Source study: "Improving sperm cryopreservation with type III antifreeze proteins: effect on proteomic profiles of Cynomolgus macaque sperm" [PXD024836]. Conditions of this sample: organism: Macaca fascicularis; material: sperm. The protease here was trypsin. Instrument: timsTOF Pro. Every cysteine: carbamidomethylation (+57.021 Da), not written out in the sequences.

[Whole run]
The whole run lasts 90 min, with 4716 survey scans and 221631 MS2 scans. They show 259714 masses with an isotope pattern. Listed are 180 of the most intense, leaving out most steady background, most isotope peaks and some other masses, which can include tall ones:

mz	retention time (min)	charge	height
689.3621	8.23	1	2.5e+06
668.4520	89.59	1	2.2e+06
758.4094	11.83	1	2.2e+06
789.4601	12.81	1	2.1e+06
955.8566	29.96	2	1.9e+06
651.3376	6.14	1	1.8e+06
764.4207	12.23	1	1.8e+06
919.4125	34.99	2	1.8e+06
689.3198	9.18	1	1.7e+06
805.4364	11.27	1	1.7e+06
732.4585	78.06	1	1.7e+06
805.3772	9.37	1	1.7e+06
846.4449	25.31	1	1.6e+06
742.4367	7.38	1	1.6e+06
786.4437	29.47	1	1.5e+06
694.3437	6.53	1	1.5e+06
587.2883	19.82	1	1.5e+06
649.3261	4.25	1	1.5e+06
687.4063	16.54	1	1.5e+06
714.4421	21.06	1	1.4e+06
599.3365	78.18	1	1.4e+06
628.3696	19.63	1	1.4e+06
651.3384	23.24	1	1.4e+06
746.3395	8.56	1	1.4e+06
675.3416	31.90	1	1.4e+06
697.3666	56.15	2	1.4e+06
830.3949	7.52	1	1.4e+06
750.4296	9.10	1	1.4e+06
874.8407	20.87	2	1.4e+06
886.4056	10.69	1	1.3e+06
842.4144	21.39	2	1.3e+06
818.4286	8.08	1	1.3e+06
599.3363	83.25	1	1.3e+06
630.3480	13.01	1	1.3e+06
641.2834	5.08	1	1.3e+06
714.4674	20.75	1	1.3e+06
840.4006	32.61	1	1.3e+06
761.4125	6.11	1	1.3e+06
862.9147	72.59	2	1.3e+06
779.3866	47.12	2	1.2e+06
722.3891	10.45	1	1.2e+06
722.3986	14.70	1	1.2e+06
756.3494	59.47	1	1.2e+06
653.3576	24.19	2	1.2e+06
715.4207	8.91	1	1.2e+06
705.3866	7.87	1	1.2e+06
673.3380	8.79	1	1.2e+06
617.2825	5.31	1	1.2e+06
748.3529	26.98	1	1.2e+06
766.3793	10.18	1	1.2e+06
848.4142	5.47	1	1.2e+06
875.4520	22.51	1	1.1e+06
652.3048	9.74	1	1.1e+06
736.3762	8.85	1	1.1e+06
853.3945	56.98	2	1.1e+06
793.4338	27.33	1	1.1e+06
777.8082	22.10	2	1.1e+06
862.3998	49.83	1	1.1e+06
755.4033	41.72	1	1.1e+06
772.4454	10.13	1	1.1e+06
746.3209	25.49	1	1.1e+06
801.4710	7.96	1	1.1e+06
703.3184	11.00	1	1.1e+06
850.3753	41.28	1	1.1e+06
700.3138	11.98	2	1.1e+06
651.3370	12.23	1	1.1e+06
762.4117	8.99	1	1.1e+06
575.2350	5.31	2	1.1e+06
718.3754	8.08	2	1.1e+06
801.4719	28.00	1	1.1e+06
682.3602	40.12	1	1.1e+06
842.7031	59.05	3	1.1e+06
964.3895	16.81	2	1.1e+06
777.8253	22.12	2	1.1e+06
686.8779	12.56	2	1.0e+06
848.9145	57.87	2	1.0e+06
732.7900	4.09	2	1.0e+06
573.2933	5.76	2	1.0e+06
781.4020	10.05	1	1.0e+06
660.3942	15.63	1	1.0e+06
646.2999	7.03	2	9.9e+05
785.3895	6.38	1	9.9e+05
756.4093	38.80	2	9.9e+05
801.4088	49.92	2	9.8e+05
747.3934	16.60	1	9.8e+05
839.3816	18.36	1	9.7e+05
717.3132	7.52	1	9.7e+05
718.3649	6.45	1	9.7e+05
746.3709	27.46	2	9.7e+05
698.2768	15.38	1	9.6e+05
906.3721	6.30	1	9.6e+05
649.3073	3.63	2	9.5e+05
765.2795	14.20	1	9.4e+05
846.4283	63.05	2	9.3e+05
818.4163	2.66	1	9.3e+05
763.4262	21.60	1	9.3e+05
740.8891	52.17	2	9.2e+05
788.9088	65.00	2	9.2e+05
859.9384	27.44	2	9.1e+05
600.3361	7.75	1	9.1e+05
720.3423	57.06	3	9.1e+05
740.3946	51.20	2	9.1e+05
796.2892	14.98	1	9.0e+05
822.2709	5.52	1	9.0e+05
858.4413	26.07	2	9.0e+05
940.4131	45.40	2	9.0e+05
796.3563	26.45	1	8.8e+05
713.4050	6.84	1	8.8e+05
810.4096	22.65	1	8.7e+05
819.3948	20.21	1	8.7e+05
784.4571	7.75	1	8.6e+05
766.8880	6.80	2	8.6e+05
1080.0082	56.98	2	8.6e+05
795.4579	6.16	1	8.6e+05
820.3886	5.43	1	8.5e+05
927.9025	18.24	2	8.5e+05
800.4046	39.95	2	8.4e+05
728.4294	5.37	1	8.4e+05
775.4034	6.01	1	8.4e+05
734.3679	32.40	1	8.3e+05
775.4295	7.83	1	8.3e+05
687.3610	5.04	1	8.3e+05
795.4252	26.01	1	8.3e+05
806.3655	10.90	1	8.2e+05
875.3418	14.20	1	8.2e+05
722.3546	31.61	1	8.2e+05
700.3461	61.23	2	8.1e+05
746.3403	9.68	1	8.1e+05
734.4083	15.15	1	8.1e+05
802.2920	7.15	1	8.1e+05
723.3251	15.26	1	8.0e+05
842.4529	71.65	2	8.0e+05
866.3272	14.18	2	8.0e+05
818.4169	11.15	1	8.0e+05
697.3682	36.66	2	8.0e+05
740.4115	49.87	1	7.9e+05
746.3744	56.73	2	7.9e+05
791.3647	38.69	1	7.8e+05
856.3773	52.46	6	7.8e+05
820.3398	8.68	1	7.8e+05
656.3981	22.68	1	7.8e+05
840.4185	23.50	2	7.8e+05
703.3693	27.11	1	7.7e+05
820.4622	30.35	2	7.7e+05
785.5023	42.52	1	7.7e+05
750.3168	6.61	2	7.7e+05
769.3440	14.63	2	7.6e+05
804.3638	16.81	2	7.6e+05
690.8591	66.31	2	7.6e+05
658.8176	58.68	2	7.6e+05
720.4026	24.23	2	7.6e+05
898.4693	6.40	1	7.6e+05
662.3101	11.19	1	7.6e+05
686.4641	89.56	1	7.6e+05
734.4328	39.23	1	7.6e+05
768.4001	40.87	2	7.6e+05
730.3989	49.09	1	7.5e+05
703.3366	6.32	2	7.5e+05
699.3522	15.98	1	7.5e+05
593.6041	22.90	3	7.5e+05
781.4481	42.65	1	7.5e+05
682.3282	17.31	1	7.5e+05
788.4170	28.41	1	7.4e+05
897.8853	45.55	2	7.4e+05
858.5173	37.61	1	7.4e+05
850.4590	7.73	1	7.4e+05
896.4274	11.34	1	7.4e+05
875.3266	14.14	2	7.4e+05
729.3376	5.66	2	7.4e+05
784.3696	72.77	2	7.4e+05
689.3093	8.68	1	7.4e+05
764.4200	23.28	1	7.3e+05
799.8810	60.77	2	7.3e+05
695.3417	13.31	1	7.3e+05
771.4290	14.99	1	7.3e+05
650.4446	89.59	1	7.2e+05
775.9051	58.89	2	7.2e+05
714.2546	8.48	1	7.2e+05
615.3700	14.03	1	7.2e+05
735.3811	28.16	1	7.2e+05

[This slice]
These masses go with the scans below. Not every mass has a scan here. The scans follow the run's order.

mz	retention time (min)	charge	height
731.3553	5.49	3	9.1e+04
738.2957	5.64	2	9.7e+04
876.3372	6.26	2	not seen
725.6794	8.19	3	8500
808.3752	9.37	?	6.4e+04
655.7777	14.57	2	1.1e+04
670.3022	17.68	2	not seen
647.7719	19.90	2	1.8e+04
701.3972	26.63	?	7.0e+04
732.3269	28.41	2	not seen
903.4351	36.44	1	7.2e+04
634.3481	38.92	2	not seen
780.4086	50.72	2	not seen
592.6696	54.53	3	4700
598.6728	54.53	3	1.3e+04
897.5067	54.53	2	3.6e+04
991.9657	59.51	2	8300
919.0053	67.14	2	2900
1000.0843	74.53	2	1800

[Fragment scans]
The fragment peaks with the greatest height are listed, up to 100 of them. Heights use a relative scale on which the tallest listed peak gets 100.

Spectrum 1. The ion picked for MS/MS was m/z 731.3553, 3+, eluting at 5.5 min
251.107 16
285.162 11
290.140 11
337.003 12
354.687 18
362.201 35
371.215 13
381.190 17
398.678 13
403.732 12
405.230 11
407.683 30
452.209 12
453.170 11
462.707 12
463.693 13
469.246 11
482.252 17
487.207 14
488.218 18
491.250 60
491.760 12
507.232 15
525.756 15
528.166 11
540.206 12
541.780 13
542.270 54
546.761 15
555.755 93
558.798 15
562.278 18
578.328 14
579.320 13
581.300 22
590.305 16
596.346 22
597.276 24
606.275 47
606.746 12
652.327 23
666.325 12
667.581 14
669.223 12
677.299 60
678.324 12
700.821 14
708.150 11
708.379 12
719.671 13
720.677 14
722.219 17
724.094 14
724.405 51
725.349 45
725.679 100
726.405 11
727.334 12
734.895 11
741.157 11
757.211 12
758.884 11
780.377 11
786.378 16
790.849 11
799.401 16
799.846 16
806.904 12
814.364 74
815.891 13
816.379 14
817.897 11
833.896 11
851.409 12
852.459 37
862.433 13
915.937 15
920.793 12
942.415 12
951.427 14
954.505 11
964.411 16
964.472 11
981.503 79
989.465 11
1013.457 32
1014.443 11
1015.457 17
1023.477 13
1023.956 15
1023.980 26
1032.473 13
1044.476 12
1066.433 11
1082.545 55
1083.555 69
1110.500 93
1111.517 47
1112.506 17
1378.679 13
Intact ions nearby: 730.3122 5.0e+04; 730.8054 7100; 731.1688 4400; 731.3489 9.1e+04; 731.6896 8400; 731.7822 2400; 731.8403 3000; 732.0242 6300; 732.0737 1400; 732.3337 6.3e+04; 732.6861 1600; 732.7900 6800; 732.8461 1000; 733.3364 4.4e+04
Peak annotations: y3 362.201; y4 491.250; y5 562.278; y6 677.299; y7 814.364; y7^2 407.683; y8 942.415; y9 1013.457; y9^2 507.232; y10 1110.500; y10^2 555.755; y11^2 606.275; b2 285.162; b5 596.346; b6 724.405; b7 852.459; b8 981.503; b9 1082.545; b9^2 541.780; b10^2 590.305; b12 1378.679; b14^2 815.891; b15^2 851.409; b16^2 915.937; b18^2 1023.477; y7-18^2 398.678; y8-18^2 462.707; y10-18^2 546.761; y11-18^2 597.276; y18-17^2 1023.980; b5-18 578.328; b5-17 579.320; b8-17 964.472; b8-18^2 482.252; b10-18^2 581.300; precursor-18^3 725.349; precursor-17^3 725.679; HDAE internal 453.170; TQQE internal 487.207; b9 iso1 1083.555
Leading candidate: QRPLTQQETPAQHDAESQK
How sure: 0.99

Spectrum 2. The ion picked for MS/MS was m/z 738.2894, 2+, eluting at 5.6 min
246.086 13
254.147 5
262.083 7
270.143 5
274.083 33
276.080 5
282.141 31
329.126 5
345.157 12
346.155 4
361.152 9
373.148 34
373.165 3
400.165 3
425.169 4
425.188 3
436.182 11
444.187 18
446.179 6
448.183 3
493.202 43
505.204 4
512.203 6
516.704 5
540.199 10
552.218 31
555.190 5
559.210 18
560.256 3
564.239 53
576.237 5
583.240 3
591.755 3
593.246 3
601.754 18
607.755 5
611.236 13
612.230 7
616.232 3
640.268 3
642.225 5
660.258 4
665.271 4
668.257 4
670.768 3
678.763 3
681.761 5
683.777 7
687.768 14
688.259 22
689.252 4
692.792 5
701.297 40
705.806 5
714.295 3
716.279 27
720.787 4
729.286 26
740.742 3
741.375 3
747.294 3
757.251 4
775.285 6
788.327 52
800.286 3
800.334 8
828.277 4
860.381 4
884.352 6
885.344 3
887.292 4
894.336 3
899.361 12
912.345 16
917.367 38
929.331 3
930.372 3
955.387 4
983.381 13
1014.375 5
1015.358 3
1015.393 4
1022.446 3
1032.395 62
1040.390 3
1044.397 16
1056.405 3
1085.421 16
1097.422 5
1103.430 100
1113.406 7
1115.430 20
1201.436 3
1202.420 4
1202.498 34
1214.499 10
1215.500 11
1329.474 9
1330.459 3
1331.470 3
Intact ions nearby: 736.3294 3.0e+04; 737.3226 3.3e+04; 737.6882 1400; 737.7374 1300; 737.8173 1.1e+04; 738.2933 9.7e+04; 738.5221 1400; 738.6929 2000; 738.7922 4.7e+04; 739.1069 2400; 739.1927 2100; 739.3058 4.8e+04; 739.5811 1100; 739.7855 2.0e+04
Peak annotations: no ion series assigned
Leading candidate: no reliable match

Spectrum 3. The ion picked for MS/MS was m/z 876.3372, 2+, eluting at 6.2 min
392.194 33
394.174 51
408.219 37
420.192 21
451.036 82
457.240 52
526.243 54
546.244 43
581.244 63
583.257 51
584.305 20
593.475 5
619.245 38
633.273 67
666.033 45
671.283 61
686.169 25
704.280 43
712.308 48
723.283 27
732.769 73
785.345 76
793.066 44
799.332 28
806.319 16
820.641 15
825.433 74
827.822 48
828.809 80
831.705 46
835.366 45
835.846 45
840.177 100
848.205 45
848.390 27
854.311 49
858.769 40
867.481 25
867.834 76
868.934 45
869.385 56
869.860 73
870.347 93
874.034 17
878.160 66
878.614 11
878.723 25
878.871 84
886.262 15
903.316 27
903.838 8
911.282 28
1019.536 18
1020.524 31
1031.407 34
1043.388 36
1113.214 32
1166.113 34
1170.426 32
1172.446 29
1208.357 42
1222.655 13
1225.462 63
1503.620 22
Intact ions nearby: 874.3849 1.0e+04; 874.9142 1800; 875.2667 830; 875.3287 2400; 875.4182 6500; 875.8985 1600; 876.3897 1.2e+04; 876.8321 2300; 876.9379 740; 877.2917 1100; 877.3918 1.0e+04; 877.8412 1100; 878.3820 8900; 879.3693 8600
Peak annotations: y3 394.174; y14^2 827.822; b4 420.192; b5 583.257; b6 712.308; b7 799.332; b13^2 723.283; y6-18 704.280; b10-18 1172.446; precursor-17^2 867.834
Leading candidate: PNAHYESCACPASCK
How sure: 0.99

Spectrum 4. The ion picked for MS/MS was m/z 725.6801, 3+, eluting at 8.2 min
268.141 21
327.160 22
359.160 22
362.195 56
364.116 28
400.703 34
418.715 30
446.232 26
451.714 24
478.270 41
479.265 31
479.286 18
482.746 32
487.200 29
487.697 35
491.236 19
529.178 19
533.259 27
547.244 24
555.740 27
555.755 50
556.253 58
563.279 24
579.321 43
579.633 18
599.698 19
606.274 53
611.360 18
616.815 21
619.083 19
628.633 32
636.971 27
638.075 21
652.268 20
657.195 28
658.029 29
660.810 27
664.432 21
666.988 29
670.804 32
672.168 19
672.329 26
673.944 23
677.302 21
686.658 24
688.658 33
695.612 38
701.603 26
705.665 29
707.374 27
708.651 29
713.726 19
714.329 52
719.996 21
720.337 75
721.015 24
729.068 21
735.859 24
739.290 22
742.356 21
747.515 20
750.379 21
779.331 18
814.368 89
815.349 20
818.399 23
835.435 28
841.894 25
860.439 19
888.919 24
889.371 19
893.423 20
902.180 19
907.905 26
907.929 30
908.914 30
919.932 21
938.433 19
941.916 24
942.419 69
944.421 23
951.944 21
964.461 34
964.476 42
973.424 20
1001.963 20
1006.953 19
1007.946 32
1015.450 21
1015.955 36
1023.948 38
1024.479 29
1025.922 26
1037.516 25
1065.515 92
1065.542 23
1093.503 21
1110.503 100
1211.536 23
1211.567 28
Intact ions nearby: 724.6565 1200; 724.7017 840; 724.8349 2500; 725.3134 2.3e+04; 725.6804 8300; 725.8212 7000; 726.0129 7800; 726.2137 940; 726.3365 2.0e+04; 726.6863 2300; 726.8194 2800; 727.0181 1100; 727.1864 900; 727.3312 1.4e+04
Relative to scan 1, the neutral mass is about 17.03 Da lighter. Recurring here: that scan's y3, y6, y7, y8, y10, y10^2 and y11^2. Shifted by that mass: that scan's b2 to 268.141, b5 to 579.321, b6 to 707.374, b7 to 835.435, b8 to 964.476.
Peak annotations: y3 362.195; y4 491.236; y6 677.302; y7 814.368; y8 942.419; y10 1110.503; y10^2 555.755; y11 1211.567; y11^2 606.274; y12^2 670.804; b2 268.141; b4 478.270; b5 579.321; b6 707.374; b7 835.435; b8 964.476; b8^2 482.746; b9 1065.542; b9^2 533.259; y10-17 1093.503; y10-17^2 547.244; b7-17 818.399; b12-18^2 672.329; b17-18^2 941.916; precursor-17^3 719.996; y10^2 iso1 556.253
Leading candidate: [Gln->pyro-Glu]-QRPLTQQETPAQHDAESQK
How sure: 0.99

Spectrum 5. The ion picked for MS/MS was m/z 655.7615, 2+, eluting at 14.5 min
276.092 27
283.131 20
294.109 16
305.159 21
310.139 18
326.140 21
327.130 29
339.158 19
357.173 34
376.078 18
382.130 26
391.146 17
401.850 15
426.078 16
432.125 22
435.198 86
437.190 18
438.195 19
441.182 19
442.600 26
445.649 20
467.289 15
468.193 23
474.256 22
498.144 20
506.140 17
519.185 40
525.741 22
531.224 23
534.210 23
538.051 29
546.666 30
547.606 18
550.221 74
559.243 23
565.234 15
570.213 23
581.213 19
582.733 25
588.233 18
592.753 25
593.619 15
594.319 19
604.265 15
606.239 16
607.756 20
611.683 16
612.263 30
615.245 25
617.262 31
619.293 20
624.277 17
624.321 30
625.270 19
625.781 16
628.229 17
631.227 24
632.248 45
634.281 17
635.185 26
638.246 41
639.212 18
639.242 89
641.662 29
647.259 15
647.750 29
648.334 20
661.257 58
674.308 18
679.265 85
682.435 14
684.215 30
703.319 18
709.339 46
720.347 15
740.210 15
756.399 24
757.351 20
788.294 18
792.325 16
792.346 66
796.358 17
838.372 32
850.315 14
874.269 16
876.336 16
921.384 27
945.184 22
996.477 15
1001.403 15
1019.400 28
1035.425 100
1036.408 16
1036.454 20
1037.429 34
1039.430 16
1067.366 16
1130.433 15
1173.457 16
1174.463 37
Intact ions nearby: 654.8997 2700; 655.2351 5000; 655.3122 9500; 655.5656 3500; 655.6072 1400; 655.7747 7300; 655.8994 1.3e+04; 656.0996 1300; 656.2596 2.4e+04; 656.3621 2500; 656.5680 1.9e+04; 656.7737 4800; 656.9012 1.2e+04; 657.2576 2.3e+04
Peak annotations: y3 435.198; y4 550.221; y5 679.265; y6 792.346; y7 921.384; y8 1035.425; b4 519.185; b7 876.336; y5-18 661.257; b3-64 326.140; b5-17 615.245; precursor-17^2 647.259; NEL internal 357.173
Leading candidate: M[Oxidation]QNELEDMER
How sure: 0.99

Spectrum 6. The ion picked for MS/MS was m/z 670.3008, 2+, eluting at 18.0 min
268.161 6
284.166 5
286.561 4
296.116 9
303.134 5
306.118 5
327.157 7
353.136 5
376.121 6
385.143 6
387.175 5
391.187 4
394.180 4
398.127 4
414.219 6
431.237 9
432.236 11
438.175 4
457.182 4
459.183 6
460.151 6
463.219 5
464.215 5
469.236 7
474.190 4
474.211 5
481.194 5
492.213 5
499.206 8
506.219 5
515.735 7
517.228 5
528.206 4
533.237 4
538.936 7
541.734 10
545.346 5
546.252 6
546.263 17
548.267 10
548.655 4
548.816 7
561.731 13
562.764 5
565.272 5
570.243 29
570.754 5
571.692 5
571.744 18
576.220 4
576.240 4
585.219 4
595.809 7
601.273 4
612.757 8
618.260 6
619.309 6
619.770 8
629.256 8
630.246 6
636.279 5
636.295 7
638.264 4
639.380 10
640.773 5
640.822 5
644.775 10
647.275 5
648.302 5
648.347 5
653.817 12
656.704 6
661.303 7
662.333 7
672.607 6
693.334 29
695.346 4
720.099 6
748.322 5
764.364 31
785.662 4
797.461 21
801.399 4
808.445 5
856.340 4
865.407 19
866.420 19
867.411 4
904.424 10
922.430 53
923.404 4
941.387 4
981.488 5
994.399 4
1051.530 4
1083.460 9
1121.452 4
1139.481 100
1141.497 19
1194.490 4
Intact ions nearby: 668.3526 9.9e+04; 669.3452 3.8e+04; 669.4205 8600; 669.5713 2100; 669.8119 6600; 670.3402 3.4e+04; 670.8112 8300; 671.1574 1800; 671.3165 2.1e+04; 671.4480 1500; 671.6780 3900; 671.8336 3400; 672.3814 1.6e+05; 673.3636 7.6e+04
Peak annotations: y2 284.166; y3 431.237; y4 546.263; y5 693.334; y6 764.364; y7 865.407; y8 922.430; y9^2 541.734; y10 1139.481; y10^2 570.243; y11^2 619.770; b6 576.240; b7 647.275; y8-18 904.424; y10-17^2 561.731; b5-18 457.182; b7-18 629.256; precursor-18^2 661.303; GCGT internal 376.121
Leading candidate: TVGCGTAFDFHK
How sure: 0.99

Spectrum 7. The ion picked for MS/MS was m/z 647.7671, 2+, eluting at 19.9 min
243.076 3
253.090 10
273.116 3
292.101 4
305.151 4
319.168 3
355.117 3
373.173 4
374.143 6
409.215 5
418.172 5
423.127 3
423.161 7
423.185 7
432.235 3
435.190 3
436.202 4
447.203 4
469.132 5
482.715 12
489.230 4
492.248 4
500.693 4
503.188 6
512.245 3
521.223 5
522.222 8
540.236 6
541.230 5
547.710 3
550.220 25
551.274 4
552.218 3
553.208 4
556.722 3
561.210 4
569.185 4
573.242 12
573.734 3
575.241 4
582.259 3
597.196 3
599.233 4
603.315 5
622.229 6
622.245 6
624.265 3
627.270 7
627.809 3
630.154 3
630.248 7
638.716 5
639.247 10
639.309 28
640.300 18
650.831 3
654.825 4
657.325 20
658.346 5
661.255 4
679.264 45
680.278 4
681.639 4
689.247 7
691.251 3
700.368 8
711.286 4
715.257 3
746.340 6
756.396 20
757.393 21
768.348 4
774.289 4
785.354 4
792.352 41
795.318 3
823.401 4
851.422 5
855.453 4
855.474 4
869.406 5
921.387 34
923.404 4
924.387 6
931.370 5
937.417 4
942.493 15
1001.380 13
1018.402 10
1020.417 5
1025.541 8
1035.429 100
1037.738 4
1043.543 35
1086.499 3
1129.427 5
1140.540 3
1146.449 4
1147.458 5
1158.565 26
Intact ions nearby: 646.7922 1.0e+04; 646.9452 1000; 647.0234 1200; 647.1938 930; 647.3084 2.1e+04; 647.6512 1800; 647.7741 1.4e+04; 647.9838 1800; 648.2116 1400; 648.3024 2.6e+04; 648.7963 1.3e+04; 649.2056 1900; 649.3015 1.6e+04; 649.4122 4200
Relative to scan 5, this peptide measures about 15.99 Da lighter. The peaks in common include that scan's y3, y4, y5, y6, y7 and y8. Moved by the same mass: scan 5's b4 to 503.188.
Peak annotations: y3 435.190; y4 550.220; y5 679.264; y6 792.352; y7 921.387; y8 1035.429; y9^2 582.259; b3 374.143; b4 503.188; y3-17 418.172; y5-18 661.255; y8-17 1018.402; y9-17 1146.449; y9-18^2 573.242; y9-17^2 573.734; b2-17 243.076; b5-17 599.233; precursor-17^2 639.247; y9-17 iso1 1147.458
Leading candidate: MQNELEDMER
How sure: 0.99

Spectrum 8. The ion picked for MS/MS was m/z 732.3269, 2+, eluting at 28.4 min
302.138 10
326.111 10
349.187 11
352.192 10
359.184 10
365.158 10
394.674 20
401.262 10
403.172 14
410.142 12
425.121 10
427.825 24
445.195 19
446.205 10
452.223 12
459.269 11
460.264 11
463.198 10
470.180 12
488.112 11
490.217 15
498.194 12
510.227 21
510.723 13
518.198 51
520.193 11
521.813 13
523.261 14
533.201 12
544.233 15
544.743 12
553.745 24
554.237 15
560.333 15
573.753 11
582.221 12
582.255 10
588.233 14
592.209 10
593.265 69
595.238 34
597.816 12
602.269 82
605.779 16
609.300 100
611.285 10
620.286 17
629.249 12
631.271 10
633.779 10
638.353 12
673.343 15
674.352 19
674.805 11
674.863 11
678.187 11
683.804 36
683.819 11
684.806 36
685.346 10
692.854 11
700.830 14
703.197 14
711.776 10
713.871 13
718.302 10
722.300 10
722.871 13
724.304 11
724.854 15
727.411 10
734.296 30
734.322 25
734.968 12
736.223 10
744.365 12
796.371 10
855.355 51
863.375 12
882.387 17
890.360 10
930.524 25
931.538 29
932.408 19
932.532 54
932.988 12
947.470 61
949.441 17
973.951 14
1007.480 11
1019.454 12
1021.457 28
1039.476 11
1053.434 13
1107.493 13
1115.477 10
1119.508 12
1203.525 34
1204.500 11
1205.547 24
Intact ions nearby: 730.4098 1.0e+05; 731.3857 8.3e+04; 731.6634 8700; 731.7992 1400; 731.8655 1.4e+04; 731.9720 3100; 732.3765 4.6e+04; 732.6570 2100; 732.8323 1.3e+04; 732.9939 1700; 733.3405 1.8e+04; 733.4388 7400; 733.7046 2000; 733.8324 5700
Peak annotations: y3 349.187; y5 609.300; y8 882.387; y9 1019.454; y9^2 510.227; y10^2 553.745; y11 1203.525; y11^2 602.269; y12^2 683.804; b4 445.195; b5 582.255; b8 855.355; b10 1115.477; y10-18^2 544.743; y11-18^2 593.265; y12-18^2 674.805; PYMA internal 463.198; PSHSAD internal 595.238
Leading candidate: PYPSHSADPYMAK
How sure: 0.99

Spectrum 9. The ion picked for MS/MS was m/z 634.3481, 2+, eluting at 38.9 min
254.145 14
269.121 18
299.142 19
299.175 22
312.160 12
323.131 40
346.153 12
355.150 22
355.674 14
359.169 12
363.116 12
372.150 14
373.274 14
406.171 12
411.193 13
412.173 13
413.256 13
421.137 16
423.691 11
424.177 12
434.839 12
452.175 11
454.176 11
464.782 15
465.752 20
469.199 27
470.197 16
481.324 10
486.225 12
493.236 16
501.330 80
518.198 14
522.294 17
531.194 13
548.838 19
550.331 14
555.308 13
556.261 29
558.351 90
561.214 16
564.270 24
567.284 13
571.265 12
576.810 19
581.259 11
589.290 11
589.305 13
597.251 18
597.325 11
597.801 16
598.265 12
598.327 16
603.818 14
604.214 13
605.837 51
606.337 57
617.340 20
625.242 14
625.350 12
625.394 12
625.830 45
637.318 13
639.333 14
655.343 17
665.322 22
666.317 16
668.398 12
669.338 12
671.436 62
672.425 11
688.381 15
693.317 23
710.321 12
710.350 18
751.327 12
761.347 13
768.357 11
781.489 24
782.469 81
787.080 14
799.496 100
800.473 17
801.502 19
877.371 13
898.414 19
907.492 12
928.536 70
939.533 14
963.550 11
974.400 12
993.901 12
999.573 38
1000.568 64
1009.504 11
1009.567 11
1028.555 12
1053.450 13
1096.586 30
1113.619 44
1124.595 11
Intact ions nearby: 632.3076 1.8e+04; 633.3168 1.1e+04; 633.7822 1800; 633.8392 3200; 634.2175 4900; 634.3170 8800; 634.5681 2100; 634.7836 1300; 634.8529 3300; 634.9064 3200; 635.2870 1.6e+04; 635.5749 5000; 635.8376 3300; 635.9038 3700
Peak annotations: y3 373.274; y4 501.330; y5 558.351; y6 671.436; y7 799.496; y8 928.536; y8^2 464.782; y9 999.573; y10 1113.619; y11^2 605.837; b3 269.121; b5 469.199; b6 597.251; b7 710.350; y7-17 782.469; y10-17 1096.586; y11-17^2 597.325; b4-17 323.131; b5-17 452.175; b7-17 693.317; precursor-18^2 625.350; precursor-17^2 625.830; y11^2 iso1 606.337
Leading candidate: GPNAEQLGQLLK
How sure: 0.99

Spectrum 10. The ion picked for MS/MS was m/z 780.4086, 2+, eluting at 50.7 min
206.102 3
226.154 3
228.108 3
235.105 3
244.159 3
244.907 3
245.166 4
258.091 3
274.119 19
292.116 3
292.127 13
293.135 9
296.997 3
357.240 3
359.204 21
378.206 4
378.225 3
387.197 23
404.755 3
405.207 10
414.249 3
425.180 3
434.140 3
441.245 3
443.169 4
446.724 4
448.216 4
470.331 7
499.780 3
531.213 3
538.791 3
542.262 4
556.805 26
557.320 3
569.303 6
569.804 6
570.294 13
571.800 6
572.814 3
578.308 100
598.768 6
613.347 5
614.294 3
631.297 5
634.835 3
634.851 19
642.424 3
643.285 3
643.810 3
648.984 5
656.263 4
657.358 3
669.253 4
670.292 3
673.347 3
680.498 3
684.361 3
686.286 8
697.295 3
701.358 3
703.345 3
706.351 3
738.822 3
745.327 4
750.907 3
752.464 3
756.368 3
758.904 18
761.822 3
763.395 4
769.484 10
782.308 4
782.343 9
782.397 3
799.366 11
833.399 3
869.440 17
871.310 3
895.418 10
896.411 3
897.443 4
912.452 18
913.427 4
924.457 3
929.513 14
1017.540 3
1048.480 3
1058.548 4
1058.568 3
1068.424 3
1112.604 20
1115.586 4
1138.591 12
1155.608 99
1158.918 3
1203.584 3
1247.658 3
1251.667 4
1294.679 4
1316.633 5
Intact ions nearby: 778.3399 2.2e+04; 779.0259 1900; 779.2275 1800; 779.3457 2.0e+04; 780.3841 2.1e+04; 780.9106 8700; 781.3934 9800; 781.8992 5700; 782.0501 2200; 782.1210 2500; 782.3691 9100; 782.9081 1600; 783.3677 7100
Peak annotations: y2 244.159; y3 357.240; y4 470.331; y6 769.484; y7 929.513; y8 1058.568; y9 1155.608; y9^2 578.308; y10^2 634.851; b3 292.127; b4 405.207; b6 631.297; b10 1203.584; b11 1316.633; y2-18 226.154; y6-17 752.464; y9-17 1138.591; y9-18^2 569.303; y9-17^2 569.804; y10-17 1251.667; b3-18 274.119; b4-18 387.197; FS internal 235.105; PECQK[Carbamyl] internal 686.286; PECQK[Carbamyl]L internal 799.366
Leading candidate: GFSIPECQK[Carbamyl]LLPK
How sure: 0.90

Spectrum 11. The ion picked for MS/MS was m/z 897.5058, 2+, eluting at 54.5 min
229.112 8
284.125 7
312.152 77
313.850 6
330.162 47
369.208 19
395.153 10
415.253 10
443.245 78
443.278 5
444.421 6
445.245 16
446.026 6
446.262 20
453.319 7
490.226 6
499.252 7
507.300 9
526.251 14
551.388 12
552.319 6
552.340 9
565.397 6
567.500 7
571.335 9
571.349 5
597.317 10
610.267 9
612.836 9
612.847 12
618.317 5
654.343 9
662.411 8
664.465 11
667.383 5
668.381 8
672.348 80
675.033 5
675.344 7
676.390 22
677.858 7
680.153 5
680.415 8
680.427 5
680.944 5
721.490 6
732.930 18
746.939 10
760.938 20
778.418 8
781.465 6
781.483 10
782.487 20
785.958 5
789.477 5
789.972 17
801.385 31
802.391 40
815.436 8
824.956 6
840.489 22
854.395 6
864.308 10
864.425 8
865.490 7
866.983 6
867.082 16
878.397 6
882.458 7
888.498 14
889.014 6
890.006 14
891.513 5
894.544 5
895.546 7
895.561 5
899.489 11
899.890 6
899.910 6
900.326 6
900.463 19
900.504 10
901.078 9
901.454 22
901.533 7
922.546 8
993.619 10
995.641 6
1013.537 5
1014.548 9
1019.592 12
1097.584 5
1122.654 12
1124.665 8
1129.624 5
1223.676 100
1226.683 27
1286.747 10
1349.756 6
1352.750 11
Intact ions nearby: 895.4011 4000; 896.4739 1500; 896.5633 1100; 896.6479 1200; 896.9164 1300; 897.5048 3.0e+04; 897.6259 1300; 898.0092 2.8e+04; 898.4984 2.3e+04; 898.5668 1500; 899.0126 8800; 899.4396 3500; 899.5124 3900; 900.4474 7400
Peak annotations: y4 446.262; y6 672.348; y7 801.385; y8 900.463; y9 1013.537; y11 1223.676; y12^2 676.390; y13^2 732.930; y14^2 789.477; b3 330.162; b4 443.245; b5 571.349; b6 668.381; b7 781.483; b8 894.544; b9 993.619; b10 1122.654; y6-18 654.343; y8-18 882.458; y12-18^2 667.383; b3-18 312.152; b15-18^2 815.436; a4 415.253; precursor-18^2 888.498; precursor-17^2 889.014
Leading candidate: DTIIKPLLVEPEGLEK
How sure: 0.99

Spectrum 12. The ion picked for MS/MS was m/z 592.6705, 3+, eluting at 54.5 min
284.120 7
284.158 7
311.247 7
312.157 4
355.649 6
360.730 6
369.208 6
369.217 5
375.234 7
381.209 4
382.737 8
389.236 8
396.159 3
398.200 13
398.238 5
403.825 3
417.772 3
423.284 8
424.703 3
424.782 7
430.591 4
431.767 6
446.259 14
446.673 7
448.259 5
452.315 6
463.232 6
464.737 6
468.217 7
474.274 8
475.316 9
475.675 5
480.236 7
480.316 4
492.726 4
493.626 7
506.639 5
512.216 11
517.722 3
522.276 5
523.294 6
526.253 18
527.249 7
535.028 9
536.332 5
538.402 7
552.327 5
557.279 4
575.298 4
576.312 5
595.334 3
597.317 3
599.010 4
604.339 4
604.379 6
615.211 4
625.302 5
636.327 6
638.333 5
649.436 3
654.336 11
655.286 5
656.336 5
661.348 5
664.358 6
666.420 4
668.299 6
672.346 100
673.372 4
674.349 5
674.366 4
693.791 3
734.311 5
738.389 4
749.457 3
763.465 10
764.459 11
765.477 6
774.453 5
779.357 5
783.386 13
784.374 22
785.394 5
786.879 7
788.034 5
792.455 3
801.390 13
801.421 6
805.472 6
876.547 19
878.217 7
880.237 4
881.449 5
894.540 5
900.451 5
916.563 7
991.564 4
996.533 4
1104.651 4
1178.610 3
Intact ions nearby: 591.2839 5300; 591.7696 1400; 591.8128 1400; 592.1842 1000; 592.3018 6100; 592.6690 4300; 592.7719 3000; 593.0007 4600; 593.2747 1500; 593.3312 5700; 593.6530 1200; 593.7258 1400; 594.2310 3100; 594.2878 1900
Peak annotations: y3 389.236; y4 446.259; y5 575.298; y6 672.346; y7 801.390; y8 900.451; b3 312.157; b7 763.465; b8 876.547; b10 1104.651; y5-18 557.279; y6-18 654.336; y7-18 783.386; y7-17 784.374; y9-17 996.533; a3 284.158; PEG internal 284.120
Leading candidate: DT[Dehydrated]IIKPLLVEPEGLEK
How sure: 0.50
Lower-ranked matches: D[Dehydrated]TIIKPLLVEPEGLEK (0.35)
The doubt is over which residue is modified.

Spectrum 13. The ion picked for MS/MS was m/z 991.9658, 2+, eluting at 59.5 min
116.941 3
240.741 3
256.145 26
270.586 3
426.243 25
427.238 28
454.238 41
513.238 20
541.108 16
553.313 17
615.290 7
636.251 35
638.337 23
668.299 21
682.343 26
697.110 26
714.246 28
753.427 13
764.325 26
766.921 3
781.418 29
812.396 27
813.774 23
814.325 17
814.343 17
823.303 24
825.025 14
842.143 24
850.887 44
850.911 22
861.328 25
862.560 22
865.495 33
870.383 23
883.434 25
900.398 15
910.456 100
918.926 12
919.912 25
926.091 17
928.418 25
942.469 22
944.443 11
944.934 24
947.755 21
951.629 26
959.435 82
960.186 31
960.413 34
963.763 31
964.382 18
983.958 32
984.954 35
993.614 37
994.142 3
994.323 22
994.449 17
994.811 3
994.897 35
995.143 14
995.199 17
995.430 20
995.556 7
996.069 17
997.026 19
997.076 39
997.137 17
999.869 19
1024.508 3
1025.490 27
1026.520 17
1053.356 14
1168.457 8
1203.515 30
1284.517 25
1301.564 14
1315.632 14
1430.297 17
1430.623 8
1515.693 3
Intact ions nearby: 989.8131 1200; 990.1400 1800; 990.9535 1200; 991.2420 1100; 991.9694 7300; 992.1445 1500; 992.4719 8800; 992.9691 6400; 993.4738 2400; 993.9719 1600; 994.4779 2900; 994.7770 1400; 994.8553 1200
Peak annotations: no ion series assigned
Leading candidate: none found

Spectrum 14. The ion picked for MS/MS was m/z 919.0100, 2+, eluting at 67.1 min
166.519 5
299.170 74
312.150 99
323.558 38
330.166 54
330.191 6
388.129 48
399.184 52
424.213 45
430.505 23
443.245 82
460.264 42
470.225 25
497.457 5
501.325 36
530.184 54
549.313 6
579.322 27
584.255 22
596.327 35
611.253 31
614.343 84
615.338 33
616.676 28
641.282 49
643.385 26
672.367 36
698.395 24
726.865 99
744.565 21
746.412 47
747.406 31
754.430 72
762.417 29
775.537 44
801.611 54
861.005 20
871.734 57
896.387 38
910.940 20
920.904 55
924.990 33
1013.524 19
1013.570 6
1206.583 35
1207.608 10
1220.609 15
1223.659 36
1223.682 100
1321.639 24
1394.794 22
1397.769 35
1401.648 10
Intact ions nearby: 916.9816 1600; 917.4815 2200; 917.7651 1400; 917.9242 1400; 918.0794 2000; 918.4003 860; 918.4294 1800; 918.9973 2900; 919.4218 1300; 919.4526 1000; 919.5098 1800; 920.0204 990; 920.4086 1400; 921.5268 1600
Peak annotations: y6 672.367; y9 1013.570; y11 1223.682; y12 1394.794; y13^2 754.430; b3 330.166; b4 443.245; b5 614.343; b3-18 312.150
Leading candidate: DTIIK[Carbamyl]PLLVEPEGLEK
How sure: 0.35

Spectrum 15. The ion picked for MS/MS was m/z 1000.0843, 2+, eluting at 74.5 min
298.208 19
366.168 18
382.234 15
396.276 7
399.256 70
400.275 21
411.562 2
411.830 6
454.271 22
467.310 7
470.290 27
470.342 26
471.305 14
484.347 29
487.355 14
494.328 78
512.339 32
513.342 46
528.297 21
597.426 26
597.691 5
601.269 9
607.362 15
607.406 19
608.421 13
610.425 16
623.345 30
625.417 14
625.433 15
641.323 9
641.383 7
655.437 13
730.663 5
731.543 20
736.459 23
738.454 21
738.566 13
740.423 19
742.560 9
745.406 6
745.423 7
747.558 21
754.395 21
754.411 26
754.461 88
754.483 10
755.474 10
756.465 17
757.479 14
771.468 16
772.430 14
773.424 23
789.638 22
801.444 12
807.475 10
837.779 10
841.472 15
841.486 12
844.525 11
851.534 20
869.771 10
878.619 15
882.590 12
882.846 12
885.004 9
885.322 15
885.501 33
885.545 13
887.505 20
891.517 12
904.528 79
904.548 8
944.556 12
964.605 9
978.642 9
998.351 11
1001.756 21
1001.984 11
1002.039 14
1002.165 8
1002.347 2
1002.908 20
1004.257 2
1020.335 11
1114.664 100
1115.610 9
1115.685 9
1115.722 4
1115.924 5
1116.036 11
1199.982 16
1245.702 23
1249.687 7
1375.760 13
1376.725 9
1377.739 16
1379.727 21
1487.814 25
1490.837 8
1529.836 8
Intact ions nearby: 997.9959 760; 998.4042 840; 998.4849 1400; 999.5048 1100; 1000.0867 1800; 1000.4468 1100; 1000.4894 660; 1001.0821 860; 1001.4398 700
Peak annotations: y5 607.362; y7 807.475; y8 904.528; y10 1114.664; y11 1245.702; y13 1487.814; b4 399.256; b5 512.339; b6 625.417; b7 754.461; b8 885.501; y8-17 887.505; b5-18 494.328; b6-18 607.406; b7-18 736.459; a5 484.347; a6 597.426; IAL internal 298.208
Leading candidate: ITIALLEMPLPVTHPVVR
How sure: 0.90

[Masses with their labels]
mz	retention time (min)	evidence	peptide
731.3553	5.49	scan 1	QRPLTQQETPAQHDAESQK
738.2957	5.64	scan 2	unlabelled
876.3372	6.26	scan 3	PNAHYESCACPASCK
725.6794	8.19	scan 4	[Gln->pyro-Glu]-QRPLTQQETPAQHDAESQK
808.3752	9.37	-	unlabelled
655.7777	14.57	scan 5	M[Oxidation]QNELEDMER
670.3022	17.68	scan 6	TVGCGTAFDFHK
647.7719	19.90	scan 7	MQNELEDMER
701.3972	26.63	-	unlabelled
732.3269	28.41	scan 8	PYPSHSADPYMAK
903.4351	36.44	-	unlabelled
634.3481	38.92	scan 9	GPNAEQLGQLLK
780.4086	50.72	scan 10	GFSIPECQK[Carbamyl]LLPK
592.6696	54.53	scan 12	DT[Dehydrated]IIKPLLVEPEGLEK (only a guess)
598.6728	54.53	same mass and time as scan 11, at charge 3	DTIIKPLLVEPEGLEK
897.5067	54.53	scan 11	DTIIKPLLVEPEGLEK
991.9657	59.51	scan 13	unlabelled
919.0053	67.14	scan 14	DTIIK[Carbamyl]PLLVEPEGLEK (only a guess)
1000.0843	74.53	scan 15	ITIALLEMPLPVTHPVVR